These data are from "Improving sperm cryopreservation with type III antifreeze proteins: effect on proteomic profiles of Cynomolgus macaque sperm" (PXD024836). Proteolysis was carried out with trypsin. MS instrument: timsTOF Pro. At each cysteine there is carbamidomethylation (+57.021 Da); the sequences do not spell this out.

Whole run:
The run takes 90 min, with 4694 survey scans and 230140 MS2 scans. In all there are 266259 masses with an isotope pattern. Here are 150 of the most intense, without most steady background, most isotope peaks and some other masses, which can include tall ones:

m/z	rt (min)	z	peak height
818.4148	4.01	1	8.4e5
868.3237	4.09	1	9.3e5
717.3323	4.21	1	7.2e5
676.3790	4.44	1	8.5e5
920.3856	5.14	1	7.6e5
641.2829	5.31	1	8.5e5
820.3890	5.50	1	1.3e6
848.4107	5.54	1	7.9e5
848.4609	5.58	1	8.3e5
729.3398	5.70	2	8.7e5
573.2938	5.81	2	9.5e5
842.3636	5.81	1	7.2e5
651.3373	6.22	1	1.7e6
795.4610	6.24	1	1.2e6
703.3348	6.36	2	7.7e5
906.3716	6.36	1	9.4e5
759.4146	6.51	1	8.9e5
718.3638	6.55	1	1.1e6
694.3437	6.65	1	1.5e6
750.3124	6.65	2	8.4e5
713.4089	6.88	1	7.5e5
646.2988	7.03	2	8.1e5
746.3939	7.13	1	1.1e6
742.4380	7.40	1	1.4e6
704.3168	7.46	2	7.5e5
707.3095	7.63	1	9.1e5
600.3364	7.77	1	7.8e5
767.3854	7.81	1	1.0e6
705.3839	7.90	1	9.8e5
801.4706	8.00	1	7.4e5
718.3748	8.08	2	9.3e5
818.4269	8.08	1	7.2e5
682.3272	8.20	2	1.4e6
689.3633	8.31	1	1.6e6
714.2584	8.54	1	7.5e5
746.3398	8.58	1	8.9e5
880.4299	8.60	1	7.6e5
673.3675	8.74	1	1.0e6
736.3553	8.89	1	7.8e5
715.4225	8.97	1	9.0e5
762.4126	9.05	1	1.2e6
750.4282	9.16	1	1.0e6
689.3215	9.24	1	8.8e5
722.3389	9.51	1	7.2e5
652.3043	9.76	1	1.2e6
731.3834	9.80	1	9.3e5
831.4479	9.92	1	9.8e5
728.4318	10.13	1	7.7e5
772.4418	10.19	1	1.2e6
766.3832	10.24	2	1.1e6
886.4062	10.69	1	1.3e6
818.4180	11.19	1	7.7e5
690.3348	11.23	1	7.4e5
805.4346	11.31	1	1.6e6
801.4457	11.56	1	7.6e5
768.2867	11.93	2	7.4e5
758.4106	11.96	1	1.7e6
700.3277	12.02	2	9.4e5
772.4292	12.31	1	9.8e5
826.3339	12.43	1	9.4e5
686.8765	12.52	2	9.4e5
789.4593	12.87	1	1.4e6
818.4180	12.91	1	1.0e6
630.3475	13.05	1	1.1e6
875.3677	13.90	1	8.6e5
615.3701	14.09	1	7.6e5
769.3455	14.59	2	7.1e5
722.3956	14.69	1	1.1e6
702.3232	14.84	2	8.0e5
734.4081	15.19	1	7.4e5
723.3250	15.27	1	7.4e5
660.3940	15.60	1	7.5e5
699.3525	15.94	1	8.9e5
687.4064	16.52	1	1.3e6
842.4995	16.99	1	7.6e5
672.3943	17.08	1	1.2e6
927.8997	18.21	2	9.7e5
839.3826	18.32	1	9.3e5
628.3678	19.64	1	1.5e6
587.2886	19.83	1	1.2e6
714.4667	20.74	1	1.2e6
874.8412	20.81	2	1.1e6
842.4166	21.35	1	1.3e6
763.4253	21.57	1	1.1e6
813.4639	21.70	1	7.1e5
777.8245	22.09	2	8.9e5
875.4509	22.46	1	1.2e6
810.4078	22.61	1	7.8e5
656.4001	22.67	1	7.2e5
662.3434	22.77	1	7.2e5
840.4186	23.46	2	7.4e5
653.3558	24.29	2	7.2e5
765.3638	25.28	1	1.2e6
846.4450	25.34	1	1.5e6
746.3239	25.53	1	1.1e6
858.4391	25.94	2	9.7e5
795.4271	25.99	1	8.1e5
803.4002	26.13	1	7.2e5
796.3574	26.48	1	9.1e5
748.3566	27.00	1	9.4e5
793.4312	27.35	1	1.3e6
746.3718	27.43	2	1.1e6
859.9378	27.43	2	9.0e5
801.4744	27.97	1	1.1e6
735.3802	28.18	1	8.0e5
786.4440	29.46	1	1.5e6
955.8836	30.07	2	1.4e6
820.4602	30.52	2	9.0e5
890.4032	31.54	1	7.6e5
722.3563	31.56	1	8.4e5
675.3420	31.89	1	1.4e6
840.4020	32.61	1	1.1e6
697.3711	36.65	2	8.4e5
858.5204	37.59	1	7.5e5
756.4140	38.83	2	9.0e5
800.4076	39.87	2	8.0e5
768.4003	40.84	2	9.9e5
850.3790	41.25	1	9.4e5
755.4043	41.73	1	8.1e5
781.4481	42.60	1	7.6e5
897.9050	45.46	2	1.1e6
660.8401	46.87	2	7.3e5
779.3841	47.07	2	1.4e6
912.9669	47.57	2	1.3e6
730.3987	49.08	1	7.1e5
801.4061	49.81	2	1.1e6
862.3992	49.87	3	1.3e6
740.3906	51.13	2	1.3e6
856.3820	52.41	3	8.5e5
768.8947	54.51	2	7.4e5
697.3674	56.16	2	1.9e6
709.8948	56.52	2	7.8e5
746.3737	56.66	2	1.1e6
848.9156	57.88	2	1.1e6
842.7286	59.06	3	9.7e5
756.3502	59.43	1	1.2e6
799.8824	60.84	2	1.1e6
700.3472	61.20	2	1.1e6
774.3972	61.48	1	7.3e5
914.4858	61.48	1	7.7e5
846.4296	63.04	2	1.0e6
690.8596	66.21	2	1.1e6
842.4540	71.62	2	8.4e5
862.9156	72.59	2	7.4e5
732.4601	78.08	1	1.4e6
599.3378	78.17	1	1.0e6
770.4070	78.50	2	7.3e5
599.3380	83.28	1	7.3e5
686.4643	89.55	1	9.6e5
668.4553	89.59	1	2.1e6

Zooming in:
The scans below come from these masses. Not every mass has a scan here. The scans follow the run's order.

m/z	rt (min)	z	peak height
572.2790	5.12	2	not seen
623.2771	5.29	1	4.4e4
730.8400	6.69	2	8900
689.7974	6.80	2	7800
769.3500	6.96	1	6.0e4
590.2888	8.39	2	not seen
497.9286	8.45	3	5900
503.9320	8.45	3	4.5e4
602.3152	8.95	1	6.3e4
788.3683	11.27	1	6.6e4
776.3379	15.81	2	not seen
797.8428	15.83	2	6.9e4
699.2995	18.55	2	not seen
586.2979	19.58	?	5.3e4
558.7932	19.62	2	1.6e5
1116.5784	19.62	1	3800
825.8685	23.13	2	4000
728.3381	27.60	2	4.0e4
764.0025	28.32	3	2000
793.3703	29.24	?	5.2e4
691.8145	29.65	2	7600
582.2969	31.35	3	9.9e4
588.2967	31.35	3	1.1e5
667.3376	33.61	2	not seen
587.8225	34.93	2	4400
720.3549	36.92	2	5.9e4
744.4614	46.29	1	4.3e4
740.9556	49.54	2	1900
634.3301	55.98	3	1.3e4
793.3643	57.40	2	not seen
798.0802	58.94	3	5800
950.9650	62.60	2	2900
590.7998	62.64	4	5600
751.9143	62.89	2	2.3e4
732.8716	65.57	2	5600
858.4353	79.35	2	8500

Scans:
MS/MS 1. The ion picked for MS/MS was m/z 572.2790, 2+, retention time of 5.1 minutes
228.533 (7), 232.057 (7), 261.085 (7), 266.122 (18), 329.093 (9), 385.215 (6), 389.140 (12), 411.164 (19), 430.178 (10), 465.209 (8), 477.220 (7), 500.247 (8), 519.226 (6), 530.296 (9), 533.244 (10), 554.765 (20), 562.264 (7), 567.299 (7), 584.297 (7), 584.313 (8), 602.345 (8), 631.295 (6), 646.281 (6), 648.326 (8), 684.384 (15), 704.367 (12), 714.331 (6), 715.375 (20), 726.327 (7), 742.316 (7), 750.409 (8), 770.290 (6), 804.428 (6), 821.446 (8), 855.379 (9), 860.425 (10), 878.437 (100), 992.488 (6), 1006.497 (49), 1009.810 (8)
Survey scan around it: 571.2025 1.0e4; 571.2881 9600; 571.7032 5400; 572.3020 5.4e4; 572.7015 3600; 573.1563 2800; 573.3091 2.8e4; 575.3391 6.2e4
Interpreted peaks: y7 at 878.437, y8 at 1006.497, y6 at 715.375, b2 at 266.122, y4 at 530.296, y5-NH3 at 584.313, b6 at 742.316, y3-NH3 at 385.215
Proposed peptide: HQYNAQLNR (confidence 0.99)

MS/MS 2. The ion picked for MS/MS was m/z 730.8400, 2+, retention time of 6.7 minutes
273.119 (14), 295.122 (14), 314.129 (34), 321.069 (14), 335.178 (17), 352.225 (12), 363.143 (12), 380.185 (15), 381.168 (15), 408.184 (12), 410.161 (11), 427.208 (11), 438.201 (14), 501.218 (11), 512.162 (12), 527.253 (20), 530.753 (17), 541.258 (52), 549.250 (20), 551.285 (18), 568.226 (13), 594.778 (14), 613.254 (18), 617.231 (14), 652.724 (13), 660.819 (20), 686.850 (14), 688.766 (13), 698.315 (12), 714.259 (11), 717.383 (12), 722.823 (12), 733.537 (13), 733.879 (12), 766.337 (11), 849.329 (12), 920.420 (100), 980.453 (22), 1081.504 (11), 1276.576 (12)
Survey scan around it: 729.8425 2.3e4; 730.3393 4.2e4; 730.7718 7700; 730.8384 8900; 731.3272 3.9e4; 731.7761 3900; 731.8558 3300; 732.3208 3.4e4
Interpreted peaks: -
Proposed peptide: unidentified

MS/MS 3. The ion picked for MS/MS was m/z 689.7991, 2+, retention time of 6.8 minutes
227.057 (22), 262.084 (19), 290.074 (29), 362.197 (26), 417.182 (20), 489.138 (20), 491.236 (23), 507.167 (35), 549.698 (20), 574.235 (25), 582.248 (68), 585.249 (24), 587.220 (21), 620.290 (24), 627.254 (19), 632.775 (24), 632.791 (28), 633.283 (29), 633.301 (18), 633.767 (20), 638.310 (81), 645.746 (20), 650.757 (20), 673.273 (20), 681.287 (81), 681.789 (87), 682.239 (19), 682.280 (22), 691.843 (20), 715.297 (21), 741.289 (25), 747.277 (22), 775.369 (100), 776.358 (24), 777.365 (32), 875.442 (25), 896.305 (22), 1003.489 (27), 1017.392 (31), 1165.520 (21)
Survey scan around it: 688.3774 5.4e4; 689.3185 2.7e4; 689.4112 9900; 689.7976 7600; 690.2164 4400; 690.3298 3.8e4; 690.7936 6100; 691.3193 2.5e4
Interpreted peaks: y6 at 775.369, precursor-NH3++ isotope at 681.789, y5 at 638.310, precursor-NH3++ at 681.287, y9++ at 582.248, b8 at 1017.392, y10++ at 632.791, y8 at 1003.489, y3 at 362.197, b6 at 741.289, y5-H2O at 620.290, y4 at 491.236, b5-NH3 at 587.220
Proposed peptide: NTCEVHFENTK (confidence 0.99)

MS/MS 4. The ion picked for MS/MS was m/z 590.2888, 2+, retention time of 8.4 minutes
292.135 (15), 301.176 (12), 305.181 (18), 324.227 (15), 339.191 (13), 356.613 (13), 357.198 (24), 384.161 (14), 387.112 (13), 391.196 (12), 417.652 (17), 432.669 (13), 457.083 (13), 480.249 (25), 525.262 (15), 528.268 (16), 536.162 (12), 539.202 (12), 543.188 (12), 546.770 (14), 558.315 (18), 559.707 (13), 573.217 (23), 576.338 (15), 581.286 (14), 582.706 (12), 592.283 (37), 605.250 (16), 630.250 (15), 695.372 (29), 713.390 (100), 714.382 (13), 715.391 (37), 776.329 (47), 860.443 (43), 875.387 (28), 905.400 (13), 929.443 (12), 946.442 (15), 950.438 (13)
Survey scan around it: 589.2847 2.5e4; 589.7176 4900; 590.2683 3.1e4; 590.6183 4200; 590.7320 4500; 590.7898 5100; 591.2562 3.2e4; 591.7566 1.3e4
Interpreted peaks: y7 at 713.390, b7 at 776.329, y8 at 860.443, y7-H2O at 695.372, b8 at 875.387, y7++ at 357.198, y6-H2O at 558.315, y3 at 305.181, y6 at 576.338, b9 at 946.442, a3 at 292.135, y10++ at 546.770, precursor-H2O++ at 581.286
Proposed peptide: STMFHATVASK (confidence 0.80)

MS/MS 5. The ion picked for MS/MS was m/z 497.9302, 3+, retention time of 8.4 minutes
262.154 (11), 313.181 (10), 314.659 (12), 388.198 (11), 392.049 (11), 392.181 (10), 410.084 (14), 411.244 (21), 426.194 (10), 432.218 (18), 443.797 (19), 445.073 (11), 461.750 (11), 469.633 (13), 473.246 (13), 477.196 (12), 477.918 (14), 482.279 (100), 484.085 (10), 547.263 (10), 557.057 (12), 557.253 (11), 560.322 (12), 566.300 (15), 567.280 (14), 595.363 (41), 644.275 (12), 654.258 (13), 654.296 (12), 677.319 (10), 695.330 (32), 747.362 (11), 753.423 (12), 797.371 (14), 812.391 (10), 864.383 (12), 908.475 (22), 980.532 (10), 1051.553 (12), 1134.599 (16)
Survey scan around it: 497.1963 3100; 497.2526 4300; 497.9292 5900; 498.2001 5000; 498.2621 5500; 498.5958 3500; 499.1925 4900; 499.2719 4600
Interpreted peaks: y4 at 482.279, y5 at 595.363, b7 at 695.330, y3 at 411.244, y11-NH3 at 1134.599, b6-H2O at 566.300, b6-NH3 at 567.280, b7-H2O at 677.319
Proposed peptide: DKPTAAE[Dehydrated]TTLAVHR (confidence 0.15); else DKPT[Dehydrated]AAETTLAVHR (confidence 0.10); else D[Dehydrated]KPTAAETTLAVHR (confidence 0.10)
The peaks do not settle the modification site.

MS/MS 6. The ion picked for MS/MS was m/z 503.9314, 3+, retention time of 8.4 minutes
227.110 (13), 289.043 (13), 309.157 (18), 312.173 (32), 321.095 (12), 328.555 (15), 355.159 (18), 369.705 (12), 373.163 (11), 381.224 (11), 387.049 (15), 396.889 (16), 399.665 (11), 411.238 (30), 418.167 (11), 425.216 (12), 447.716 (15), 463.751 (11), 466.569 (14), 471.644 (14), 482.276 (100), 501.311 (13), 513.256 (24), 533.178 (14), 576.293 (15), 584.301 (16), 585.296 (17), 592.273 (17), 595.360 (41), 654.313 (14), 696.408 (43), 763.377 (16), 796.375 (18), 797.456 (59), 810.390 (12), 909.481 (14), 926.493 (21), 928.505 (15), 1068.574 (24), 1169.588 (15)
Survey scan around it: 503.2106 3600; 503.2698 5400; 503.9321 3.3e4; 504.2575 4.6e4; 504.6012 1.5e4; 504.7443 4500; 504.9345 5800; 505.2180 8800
Interpreted peaks: y4 at 482.276, y7 at 797.456, y6 at 696.408, y5 at 595.360, y2 at 312.173, y3 at 411.238, y10 at 1068.574, b5 at 513.256, y8 at 926.493, b8-H2O at 796.375, b6 at 584.301, y8-NH3 at 909.481, y8++ at 463.751
Proposed peptide: DKPTAAETTLAVHR (confidence 0.99)

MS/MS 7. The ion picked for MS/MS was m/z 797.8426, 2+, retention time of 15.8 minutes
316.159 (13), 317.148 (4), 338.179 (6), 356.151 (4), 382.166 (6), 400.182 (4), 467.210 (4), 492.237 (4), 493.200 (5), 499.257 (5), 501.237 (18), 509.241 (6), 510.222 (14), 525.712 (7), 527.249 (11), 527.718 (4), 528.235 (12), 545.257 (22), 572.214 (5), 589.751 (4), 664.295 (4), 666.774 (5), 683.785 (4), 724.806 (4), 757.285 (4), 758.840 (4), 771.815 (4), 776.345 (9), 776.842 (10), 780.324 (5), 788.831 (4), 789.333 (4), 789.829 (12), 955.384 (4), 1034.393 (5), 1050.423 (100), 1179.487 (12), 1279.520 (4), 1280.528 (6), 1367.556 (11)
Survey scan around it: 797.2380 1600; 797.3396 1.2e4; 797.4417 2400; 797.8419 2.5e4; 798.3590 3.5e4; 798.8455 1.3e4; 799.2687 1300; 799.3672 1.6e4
Interpreted peaks: y7 at 1050.423, b5 at 545.257, y3 at 501.237, b3 at 316.159, b5-NH3 at 528.235, b5-H2O at 527.249, y7++ at 525.712, y9 isotope at 1280.528, y2 at 338.179, b4-NH3 at 400.182, y10++ at 683.785, y9 at 1279.520, precursor-NH3++ at 789.333, y8++ at 589.751, precursor-H2O++ at 788.831, y4 at 664.295
Proposed peptide: GK[Carbamyl]STQPCEYYYR (confidence 0.60); else [Carbamyl]-GKSTQPCEYYYR (confidence 0.30)
The peaks do not settle the modification site.

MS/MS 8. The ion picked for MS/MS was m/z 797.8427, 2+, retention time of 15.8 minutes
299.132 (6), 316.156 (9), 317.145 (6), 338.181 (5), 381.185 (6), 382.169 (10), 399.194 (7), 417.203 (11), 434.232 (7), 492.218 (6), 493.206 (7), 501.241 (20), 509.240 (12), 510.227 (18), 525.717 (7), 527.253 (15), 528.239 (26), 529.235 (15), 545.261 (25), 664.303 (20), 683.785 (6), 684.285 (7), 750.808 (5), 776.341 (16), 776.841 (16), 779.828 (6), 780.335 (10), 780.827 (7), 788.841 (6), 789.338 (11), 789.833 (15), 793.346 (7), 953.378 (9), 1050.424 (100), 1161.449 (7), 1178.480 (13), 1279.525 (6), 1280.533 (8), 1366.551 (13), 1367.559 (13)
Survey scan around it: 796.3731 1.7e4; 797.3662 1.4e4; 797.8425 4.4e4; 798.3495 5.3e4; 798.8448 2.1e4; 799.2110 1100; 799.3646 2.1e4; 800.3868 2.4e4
Interpreted peaks: y7 at 1050.424, b5-NH3 at 528.239, b5 at 545.261, y4 at 664.303, y3 at 501.241, precursor-NH3++ isotope at 789.833, b5-H2O at 527.253, y10 isotope at 1367.559, y8 at 1178.480, y10 at 1366.551, precursor-NH3++ at 789.338, b4 at 417.203, b3 at 316.156, y6 at 953.378, y9 isotope at 1280.533, y10++ isotope at 684.285, b4-H2O at 399.194, y5 at 793.346, y8-NH3 at 1161.449, y7++ at 525.717, internal STQ at 317.145, y9 at 1279.525, b3-NH3 at 299.132, y10++ at 683.785, precursor-H2O++ at 788.841, y2 at 338.181
Proposed peptide: [Carbamyl]-GKSTQPCEYYYR (confidence 0.60); else GK[Carbamyl]STQPCEYYYR (confidence 0.30)
The peaks do not settle the modification site.

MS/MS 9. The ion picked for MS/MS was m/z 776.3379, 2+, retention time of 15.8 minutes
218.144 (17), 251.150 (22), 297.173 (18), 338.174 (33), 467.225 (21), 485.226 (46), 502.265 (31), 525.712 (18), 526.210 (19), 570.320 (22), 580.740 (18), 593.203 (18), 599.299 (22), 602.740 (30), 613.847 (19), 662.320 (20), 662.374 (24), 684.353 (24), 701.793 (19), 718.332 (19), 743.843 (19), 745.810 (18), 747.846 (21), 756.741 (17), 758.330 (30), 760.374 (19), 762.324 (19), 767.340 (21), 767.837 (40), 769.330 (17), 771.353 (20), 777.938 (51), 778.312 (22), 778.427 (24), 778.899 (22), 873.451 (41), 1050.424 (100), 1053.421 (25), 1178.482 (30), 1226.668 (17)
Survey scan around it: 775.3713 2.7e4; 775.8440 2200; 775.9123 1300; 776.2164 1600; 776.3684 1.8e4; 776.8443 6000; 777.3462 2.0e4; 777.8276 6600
Interpreted peaks: y7 at 1050.424, b5-NH3 at 485.226, precursor-NH3++ at 767.837, y2 at 338.174, b5 at 502.265, y8 at 1178.482, b6 at 599.299, precursor-H2O++ at 767.340, y11++ at 747.846, y7++ isotope at 526.210, y8-H2O++ at 580.740, y7++ at 525.712
Proposed peptide: GKSTQPCEYYYR (confidence 0.90)

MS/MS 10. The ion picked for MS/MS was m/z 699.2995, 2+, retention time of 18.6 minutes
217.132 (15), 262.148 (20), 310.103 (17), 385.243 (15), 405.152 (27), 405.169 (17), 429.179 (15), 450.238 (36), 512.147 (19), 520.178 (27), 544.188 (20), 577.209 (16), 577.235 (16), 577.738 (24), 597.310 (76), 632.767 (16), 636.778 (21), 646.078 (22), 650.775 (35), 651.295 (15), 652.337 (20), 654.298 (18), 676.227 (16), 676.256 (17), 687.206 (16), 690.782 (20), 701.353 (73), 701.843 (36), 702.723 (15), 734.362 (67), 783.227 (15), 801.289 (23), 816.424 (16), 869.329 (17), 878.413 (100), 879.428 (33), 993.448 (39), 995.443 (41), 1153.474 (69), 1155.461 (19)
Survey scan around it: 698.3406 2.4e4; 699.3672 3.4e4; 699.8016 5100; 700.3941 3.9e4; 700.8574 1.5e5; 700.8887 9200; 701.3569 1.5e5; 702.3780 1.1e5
Interpreted peaks: y7 at 878.413, y4 at 597.310, y9 at 1153.474, y5 at 734.362, y8 at 993.448, y3 at 450.238, y10++ at 650.775, b3 at 405.152, b4 at 520.178, b7 at 801.289, precursor-NH3++ at 690.782, b5 at 577.209, y9++ at 577.235, a2 at 217.132, internal GSHF at 429.179
Proposed peptide: PFCDGSHFFQR (confidence 0.99)

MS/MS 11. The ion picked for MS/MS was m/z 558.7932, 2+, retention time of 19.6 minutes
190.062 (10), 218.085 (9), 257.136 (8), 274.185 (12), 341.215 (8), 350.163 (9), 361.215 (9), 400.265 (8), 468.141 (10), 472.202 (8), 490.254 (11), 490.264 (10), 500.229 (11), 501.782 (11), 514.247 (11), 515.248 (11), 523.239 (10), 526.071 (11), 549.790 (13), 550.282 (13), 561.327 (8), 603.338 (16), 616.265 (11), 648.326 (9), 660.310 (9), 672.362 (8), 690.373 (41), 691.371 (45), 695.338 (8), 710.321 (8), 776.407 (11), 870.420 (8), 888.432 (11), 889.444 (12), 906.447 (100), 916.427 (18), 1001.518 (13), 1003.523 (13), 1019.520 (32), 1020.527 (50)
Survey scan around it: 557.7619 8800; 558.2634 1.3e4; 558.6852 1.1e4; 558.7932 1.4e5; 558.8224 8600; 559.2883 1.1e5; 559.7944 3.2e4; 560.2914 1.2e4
Interpreted peaks: y8 at 906.447, y6 at 690.373, y9 at 1019.520, y5 at 603.338, y9-H2O at 1001.518, precursor-NH3++ at 550.282, precursor-H2O++ at 549.790, y2 at 274.185, y8-H2O at 888.432, b5 at 514.247, y4 at 490.264, y3 at 361.215, y6-H2O at 672.362
Proposed peptide: PISESLESVR (confidence 0.99)

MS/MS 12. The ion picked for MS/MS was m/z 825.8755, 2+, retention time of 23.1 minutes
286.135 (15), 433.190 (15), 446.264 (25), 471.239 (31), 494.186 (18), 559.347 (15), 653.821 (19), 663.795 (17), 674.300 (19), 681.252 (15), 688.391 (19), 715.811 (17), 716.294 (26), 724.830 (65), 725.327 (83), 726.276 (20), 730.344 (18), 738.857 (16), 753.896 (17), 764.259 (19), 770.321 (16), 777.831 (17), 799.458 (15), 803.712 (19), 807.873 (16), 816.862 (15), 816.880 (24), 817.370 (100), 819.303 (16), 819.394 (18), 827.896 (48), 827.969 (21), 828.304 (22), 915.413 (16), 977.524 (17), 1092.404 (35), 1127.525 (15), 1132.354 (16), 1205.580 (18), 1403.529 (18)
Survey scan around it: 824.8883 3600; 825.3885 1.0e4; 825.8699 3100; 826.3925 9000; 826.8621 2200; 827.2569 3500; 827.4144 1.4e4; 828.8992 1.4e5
Interpreted peaks: precursor-NH3++ at 817.370, y12++ isotope at 725.327, y12++ at 724.830, b9 at 1092.404, y4 at 446.264, precursor-H2O++ at 816.880, y11++ at 674.300, y6 at 688.391, y12-H2O++ at 715.811, y5 at 559.347, b3-H2O at 286.135, b4 at 433.190
Proposed peptide: TTTEDYDHEITGLR (confidence 0.80)

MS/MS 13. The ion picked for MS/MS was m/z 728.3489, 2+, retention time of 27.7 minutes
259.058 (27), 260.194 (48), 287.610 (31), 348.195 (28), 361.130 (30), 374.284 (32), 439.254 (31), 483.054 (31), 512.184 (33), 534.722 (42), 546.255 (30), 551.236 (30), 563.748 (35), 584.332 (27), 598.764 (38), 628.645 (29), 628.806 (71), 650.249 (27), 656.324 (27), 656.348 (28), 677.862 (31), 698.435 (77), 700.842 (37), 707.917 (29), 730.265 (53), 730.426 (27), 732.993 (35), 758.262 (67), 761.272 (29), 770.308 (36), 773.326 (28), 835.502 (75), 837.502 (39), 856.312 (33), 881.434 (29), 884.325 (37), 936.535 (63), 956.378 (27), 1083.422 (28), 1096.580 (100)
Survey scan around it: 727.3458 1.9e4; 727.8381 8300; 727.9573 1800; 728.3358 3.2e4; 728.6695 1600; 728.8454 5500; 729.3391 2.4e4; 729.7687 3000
Interpreted peaks: y9 at 1096.580, y6 at 698.435, y7 at 835.502, y10++ at 628.806, b7 at 758.262, y8 at 936.535, a7 at 730.265, y2 at 260.194, b11++ at 598.764, internal PLDL at 439.254, b10 at 1083.422
Proposed peptide: GAACCTHPLDLLK (confidence 0.99)

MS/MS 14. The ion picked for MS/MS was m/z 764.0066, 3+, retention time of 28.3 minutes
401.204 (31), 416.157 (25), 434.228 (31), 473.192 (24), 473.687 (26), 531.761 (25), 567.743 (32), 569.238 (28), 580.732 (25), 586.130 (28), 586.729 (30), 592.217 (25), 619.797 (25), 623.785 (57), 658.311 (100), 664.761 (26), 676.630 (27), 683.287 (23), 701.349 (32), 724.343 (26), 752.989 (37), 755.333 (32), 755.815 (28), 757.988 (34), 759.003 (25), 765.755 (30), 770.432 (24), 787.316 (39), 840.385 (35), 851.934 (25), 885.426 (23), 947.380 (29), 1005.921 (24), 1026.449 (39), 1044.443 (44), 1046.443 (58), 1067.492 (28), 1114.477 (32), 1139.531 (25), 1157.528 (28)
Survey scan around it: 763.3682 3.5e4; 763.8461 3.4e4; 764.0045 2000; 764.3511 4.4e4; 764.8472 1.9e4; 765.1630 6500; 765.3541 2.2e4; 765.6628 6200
Interpreted peaks: y6 at 658.311, y9 at 1046.443, y11++ at 623.785, b9 at 1044.443, b6 at 787.316, b9-H2O at 1026.449, precursor-H2O+++ at 757.988, y4 at 434.228, b10 at 1157.528, b10-H2O at 1139.531, b8++ at 473.192
Proposed peptide: DFVCHQGTVLSCDISHDATK (confidence 0.90)

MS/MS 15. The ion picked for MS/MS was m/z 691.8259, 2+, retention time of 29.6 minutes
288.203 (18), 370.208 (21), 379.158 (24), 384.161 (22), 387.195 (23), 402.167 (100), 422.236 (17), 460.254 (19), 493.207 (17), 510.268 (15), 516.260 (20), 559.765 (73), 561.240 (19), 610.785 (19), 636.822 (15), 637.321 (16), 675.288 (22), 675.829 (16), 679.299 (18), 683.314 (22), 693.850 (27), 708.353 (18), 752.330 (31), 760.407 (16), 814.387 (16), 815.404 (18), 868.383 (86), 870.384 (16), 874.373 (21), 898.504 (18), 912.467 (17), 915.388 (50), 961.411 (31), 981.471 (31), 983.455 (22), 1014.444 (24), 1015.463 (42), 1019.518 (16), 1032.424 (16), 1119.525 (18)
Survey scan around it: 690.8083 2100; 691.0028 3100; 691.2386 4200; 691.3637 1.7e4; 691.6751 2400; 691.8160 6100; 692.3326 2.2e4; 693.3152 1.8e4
Interpreted peaks: b3 at 402.167, y9 at 868.383, y11++ at 559.765, y10 at 981.471, b9 at 961.411, b10-H2O at 1014.444, b5 at 675.288, precursor-NH3++ at 683.314, b3-H2O at 384.161, b8 at 874.373, y8 at 708.353, y4 at 422.236, b10 at 1032.424, y7 at 637.321
Proposed peptide: YTHICAGASAFGK (confidence 0.99)

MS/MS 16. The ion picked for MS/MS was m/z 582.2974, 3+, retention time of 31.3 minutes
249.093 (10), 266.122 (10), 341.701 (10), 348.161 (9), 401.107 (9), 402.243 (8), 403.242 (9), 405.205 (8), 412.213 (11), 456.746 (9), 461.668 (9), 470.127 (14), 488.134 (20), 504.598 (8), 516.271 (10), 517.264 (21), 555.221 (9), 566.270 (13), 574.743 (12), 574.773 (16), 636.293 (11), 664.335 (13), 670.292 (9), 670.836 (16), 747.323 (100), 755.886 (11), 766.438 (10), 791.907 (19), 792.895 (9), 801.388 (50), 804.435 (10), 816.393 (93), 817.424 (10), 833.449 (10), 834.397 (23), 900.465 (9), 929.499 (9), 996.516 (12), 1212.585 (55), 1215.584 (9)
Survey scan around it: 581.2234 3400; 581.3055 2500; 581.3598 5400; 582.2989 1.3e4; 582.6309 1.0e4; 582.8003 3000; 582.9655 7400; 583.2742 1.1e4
Interpreted peaks: y7 at 816.393, y11 at 1212.585, y12++ at 670.836, y14++ at 755.886, y5 at 636.293, internal KPGE at 412.213, b5-NH3 at 516.271, b9-NH3++ at 456.746, b9 at 929.499, b4 at 405.205
Proposed peptide: YAGLKPGELPT[Dehydrated]CESLK (confidence 0.35)

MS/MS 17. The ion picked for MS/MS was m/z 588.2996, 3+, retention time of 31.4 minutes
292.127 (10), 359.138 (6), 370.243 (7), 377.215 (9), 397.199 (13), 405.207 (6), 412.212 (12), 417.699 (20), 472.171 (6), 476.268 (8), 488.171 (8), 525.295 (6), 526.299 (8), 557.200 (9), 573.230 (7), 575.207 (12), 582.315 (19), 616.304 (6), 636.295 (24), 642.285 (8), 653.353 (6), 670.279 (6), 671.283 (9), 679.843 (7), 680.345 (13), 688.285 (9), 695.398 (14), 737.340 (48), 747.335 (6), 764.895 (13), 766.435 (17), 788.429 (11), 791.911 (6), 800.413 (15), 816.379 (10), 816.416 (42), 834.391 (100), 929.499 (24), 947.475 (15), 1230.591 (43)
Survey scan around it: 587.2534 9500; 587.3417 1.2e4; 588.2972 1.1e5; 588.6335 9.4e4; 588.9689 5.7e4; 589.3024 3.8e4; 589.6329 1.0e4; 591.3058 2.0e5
Interpreted peaks: y7 at 834.391, y6 at 737.340, y11 at 1230.591, b8 at 816.416, b9 at 929.499, y5 at 636.295, y7++ at 417.699, y15++ at 800.413, y8 at 947.475, y14++ at 764.895, internal KPGE at 412.212, internal PTCES at 575.207, b3 at 292.127, y7-H2O at 816.379, internal PTCESL at 688.285, a4 at 377.215, y4 at 476.268, y12++ at 679.843, internal AGLK at 370.243, b4 at 405.207
Proposed peptide: YAGLKPGELPTCESLK (confidence 0.99)

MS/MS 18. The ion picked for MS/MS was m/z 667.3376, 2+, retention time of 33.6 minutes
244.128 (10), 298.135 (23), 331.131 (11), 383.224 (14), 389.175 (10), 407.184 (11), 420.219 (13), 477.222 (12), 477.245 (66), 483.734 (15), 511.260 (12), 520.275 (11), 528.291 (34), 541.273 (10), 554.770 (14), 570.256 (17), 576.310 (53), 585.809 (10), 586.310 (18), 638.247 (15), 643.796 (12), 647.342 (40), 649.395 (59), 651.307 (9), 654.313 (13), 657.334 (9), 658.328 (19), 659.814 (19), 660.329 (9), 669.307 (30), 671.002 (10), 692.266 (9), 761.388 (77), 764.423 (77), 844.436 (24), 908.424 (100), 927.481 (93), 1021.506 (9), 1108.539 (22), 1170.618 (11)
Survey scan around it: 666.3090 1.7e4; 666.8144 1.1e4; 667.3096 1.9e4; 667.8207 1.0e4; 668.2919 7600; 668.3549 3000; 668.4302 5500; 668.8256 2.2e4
Interpreted peaks: y7 at 927.481, y6 at 764.423, y5 at 649.395, y8++ at 528.291, precursor-H2O++ at 658.328, b4 at 570.256, b3 at 407.184, y9 at 1170.618, y9++ at 585.809, b3-H2O at 389.175
Proposed peptide: YDKYDFLITR (confidence 0.99)

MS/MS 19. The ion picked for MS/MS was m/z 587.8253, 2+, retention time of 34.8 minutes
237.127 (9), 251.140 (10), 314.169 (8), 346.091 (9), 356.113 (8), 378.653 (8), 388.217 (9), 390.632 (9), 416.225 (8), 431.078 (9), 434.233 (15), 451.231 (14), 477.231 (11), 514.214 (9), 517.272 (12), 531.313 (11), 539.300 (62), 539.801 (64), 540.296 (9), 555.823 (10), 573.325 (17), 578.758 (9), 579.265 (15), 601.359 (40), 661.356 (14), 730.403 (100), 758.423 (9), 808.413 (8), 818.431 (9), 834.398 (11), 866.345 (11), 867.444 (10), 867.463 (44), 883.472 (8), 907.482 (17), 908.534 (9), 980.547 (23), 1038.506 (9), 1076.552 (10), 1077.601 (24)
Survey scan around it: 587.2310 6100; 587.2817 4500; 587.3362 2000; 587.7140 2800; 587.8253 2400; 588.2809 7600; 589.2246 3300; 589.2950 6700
Interpreted peaks: y6 at 730.403, y9++ isotope at 539.801, y9++ at 539.300, y7 at 867.463, y5 at 601.359, y9 at 1077.601, y8 at 980.547, y7++ at 434.233, b7 at 758.423, b6-H2O++ at 314.169
Proposed peptide: PPLHEALLER (confidence 0.99)

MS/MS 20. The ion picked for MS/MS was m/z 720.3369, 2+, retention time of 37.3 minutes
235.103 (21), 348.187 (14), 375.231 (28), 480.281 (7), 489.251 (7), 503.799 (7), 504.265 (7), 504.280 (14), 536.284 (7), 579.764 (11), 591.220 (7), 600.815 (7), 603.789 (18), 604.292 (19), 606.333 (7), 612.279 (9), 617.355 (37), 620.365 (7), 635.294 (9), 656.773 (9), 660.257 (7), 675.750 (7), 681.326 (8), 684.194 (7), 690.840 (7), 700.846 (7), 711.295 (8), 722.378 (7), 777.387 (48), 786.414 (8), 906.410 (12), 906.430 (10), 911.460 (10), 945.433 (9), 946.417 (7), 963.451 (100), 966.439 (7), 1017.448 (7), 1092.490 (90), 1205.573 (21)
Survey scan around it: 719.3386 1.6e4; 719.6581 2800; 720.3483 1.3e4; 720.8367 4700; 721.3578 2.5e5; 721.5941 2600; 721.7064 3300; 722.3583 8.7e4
Interpreted peaks: y8 at 963.451, y9 at 1092.490, y6 at 777.387, y5 at 617.355, y3 at 375.231, y10 at 1205.573, b2 at 235.103, y4 at 504.280, b3 at 348.187, y7 at 906.430, y8-H2O at 945.433, y8-NH3 at 946.417
Proposed peptide: AYLEGECLESLR (confidence 0.90); else AYLEGECLESIR (confidence 0.05)
Mass alone cannot separate the I and L versions.

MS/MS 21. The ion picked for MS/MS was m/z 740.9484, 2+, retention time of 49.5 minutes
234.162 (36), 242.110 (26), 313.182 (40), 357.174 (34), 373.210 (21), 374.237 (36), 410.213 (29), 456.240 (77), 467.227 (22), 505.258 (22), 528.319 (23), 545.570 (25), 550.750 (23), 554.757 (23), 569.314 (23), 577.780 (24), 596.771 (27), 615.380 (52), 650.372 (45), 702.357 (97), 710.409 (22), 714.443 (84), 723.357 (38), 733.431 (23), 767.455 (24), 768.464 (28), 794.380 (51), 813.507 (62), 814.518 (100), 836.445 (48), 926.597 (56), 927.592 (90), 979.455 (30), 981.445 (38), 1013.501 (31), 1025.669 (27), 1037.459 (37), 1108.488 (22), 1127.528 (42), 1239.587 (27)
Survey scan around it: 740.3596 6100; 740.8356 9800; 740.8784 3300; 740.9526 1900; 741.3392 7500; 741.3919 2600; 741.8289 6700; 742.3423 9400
Interpreted peaks: y6 at 714.443, b4 at 456.240, y7 at 813.507, y8 at 926.597, y5 at 615.380, b6-H2O at 650.372, internal NVV at 313.182, b3 at 357.174, y9 at 1025.669, b7 at 767.455
Proposed peptide: IENVVLVVPVK[Carbamyl]TK (confidence 0.75); else IENVVLVVPVKTK[Carbamyl] (confidence 0.15)
The peaks do not settle the modification site.

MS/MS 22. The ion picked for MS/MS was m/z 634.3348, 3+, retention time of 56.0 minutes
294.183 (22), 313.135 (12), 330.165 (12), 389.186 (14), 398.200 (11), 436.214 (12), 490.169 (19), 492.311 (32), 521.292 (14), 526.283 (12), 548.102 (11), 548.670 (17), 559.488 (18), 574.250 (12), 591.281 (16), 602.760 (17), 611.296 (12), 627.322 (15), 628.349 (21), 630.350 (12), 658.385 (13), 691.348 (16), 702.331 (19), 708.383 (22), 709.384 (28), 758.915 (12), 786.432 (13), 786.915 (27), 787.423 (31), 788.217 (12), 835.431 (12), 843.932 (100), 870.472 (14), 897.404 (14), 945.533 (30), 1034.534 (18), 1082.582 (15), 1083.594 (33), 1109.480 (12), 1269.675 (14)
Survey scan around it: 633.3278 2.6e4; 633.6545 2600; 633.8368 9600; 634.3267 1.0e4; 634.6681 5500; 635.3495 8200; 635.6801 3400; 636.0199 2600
Interpreted peaks: y15++ at 843.932, y4 at 492.311, y8 at 945.533, y12++ at 708.383, y2 at 294.183, precursor-H2O+++ at 628.349, b7-H2O at 702.331, y9 at 1082.582, y14++ at 786.432, b3 at 330.165, y15-NH3++ at 835.431
Proposed peptide: TLDGVYAVHPQLDVVFK (confidence 0.90)

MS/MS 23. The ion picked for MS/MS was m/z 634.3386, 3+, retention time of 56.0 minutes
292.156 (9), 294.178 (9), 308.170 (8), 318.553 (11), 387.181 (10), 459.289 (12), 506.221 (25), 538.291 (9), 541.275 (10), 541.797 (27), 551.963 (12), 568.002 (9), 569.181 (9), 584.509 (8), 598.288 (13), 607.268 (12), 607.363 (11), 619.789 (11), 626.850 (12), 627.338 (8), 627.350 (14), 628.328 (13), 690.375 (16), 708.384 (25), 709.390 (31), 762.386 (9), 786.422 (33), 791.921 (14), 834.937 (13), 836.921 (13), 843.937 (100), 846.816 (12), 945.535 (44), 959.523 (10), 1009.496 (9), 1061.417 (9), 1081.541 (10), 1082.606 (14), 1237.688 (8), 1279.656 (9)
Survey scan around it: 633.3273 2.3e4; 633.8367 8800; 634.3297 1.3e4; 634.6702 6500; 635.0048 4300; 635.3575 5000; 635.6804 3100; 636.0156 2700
The same precursor as scan 22 and at about the same time. Recurring here: that scan's y2, y8, y12++, y14++ and y15++.
Interpreted peaks: y15++ at 843.937, y8 at 945.535, y14++ at 786.422, y9++ at 541.797, y12++ at 708.384, y11++ isotope at 627.350, y15-H2O++ at 834.937, precursor-H2O+++ at 628.328, y11++ at 626.850, b4 at 387.181, y2 at 294.178, internal AVH at 308.170
Proposed peptide: TLDGVYAVHPQLDVVFK (confidence 0.99)

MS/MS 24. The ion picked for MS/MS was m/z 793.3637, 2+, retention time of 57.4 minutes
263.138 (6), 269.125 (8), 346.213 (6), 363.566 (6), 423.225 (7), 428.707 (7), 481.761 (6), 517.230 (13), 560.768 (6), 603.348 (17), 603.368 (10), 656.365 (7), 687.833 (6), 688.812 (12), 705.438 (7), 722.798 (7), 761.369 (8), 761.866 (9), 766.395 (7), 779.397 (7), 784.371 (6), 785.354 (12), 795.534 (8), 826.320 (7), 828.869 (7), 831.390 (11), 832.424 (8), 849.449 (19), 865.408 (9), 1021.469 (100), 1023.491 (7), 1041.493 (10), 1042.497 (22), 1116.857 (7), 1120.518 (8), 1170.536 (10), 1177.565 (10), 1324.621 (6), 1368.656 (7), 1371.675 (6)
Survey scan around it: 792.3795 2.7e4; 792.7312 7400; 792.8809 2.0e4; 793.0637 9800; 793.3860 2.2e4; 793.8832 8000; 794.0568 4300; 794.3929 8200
Interpreted peaks: y9 at 1170.536, y8 at 1041.493, precursor-CH4SO++ isotope at 761.866, precursor-CH4SO++ at 761.369, b4 at 269.125, y3 at 423.225, y8-H2O at 1023.491, precursor-H2O++ at 784.371, y11++ at 687.833
Proposed peptide: PGGGFEPNFM[Oxidation]LFEK (confidence 0.75)

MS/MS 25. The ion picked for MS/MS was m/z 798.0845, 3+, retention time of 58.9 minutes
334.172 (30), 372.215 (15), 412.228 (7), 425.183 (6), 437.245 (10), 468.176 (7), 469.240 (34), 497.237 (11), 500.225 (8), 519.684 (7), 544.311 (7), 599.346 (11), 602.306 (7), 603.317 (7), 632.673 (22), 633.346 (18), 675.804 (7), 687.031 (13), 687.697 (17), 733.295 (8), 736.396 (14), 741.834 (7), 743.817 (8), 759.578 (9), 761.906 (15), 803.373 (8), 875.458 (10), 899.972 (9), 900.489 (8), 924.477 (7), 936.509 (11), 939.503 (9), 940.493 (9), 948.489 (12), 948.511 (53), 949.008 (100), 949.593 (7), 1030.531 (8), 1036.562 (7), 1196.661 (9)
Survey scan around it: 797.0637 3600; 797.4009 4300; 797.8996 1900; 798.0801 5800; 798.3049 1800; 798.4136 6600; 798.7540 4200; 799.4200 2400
Interpreted peaks: y18++ isotope at 949.008, y18++ at 948.511, a4 at 469.240, b3 at 334.172, y3 at 372.215, y15++ at 761.906, y7 at 736.396, b4 at 497.237, y9 at 936.509, y6 at 599.346, internal VTVH at 437.245, y18-H2O++ at 939.503, y17++ at 899.972
Proposed peptide: LGYYPYIDLTTGVTVHGGIPQK (confidence 0.90)

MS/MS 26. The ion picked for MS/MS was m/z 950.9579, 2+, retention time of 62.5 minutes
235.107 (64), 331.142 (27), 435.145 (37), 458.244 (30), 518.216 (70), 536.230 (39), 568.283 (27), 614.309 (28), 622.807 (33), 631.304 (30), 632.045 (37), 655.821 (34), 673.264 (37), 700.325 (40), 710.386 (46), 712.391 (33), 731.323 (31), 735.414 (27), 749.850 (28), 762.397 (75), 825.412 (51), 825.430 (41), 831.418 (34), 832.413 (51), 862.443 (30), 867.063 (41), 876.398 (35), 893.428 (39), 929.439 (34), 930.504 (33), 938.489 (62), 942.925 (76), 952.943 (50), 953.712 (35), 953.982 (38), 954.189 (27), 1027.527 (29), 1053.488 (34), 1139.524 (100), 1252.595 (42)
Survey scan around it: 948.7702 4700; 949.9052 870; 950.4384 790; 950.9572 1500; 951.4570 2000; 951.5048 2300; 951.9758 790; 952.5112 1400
Interpreted peaks: y10 at 1139.524, b7 at 762.397, b5-H2O at 518.216, a2 at 235.107, y11 at 1252.595, b5 at 536.230, b8-H2O at 831.418, b9-H2O at 930.504, b6-H2O at 631.304
Proposed peptide: DFVSSILSVQNQGESYK (confidence 0.60)

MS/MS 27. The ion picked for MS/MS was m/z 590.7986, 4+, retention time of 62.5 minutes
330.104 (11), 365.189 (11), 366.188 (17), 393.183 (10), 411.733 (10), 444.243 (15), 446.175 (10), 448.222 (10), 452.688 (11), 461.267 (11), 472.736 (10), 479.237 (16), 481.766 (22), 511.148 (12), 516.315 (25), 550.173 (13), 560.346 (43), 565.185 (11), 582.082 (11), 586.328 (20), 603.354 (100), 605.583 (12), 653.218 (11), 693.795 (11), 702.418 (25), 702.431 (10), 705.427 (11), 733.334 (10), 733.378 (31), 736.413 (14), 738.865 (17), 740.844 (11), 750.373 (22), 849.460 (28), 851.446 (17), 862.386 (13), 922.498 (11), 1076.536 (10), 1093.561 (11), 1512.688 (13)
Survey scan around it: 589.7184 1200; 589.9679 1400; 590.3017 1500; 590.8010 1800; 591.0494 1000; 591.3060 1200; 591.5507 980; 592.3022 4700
Interpreted peaks: y5 at 603.354, b8 at 849.460, y4 at 516.315, b9++ at 481.766, b7 at 750.373, y5-NH3 at 586.328, b4 at 479.237, b3 at 365.189, b10 at 1093.561, b10-NH3 at 1076.536, y6 at 702.431
Proposed peptide: NLHNITGVLMTDSDFVSAVK[Carbamyl]R (confidence 0.40)

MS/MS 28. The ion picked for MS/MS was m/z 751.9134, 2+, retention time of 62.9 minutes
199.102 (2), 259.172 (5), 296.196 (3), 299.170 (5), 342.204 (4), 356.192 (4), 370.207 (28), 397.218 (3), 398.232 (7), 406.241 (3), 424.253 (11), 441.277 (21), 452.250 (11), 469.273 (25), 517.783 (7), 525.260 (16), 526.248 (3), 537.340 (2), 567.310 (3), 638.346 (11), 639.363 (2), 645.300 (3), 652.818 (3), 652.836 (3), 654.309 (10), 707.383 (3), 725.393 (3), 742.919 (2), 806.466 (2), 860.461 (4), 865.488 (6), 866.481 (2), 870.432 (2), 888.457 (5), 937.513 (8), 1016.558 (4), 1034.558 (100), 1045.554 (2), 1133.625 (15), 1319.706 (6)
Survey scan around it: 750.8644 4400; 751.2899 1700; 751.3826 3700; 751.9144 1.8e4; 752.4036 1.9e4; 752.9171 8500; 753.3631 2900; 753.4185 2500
Interpreted peaks: y8 at 1034.558, b4 at 370.207, b5 at 469.273, a5 at 441.277, y4 at 525.260, y9 at 1133.625, y5 at 638.346, b5-NH3 at 452.250, y7 at 937.513, y8++ at 517.783, b8 at 865.488, internal LGQ at 299.170, y8-H2O at 1016.558, internal PWL at 397.218, internal PWLLSQ at 725.393, y9++ at 567.310, precursor-H2O++ at 742.919
Proposed peptide: ALGQVPWLLSQYK (confidence 0.90)

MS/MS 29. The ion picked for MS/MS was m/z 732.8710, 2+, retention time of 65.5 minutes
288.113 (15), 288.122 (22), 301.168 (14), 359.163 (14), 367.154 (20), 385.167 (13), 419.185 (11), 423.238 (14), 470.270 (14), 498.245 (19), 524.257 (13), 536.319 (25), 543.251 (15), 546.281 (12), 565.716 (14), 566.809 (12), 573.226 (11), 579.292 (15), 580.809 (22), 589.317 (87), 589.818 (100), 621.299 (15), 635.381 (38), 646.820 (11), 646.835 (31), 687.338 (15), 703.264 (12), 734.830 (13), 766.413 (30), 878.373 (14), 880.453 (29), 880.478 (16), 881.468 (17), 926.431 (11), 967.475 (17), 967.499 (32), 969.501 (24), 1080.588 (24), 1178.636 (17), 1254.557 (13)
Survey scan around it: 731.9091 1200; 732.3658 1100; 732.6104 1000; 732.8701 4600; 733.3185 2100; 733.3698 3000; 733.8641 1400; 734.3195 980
Interpreted peaks: y10++ isotope at 589.818, y10++ at 589.317, y5 at 635.381, y8 at 967.499, y11++ at 646.835, y6 at 766.413, y4 at 536.319, y9 at 1080.588, b3 at 288.122, y10-NH3++ at 580.809, b4-H2O at 367.154, y7 at 880.478, y3 at 423.238, b4 at 385.167
Proposed peptide: TADPLSNMVLTFR (confidence 0.99)

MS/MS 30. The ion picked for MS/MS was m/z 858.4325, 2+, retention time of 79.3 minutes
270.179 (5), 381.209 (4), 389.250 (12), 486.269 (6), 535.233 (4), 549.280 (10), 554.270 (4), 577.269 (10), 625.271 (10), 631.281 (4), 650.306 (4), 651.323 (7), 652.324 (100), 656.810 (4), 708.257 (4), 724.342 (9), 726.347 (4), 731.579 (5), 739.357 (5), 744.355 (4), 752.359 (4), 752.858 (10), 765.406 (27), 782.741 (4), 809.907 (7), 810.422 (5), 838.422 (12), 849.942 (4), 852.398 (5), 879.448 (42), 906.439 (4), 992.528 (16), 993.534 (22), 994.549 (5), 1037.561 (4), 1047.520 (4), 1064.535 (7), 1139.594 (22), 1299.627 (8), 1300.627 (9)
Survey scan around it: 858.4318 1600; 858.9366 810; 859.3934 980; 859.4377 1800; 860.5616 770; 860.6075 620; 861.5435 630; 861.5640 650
Interpreted peaks: y6 at 652.324, y8 at 879.448, y7 at 765.406, y10 at 1139.594, y9 at 992.528, b5 at 577.269, a5 at 549.280, b6 at 724.342, y11 isotope at 1300.627, y11 at 1299.627, b3 at 270.179, y3 at 381.209, b9-NH3 at 1047.520, y13++ at 752.359
Proposed peptide: VLGFCFLNLPSSFSK (confidence 0.99)

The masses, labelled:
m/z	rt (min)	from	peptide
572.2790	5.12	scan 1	HQYNAQLNR
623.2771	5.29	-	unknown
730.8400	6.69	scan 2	unknown
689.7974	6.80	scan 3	NTCEVHFENTK
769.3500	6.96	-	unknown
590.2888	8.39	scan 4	STMFHATVASK (uncertain)
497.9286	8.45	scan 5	DKPTAAE[Dehydrated]TTLAVHR (only a guess)
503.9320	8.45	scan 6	DKPTAAETTLAVHR
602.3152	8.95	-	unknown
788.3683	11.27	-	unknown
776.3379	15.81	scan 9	GKSTQPCEYYYR
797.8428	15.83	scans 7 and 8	[Carbamyl]-GKSTQPCEYYYR (site uncertain)
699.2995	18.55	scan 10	PFCDGSHFFQR
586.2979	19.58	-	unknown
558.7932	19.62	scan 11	PISESLESVR
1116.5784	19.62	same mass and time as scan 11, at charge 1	PISESLESVR
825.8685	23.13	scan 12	TTTEDYDHEITGLR (uncertain)
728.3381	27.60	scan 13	GAACCTHPLDLLK
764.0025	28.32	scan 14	DFVCHQGTVLSCDISHDATK
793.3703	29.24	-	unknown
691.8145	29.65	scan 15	YTHICAGASAFGK
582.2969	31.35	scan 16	YAGLKPGELPT[Dehydrated]CESLK (only a guess)
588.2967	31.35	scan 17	YAGLKPGELPTCESLK
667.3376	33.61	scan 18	YDKYDFLITR
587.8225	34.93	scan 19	PPLHEALLER
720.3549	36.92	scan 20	AYLEGECLESLR
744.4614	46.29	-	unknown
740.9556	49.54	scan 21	IENVVLVVPVK[Carbamyl]TK (site uncertain)
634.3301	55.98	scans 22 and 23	TLDGVYAVHPQLDVVFK
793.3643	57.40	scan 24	PGGGFEPNFM[Oxidation]LFEK (uncertain)
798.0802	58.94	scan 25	LGYYPYIDLTTGVTVHGGIPQK
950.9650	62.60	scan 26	DFVSSILSVQNQGESYK (uncertain)
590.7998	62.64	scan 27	NLHNITGVLMTDSDFVSAVK[Carbamyl]R (only a guess)
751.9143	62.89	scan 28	ALGQVPWLLSQYK
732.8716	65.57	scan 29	TADPLSNMVLTFR
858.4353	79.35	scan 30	VLGFCFLNLPSSFSK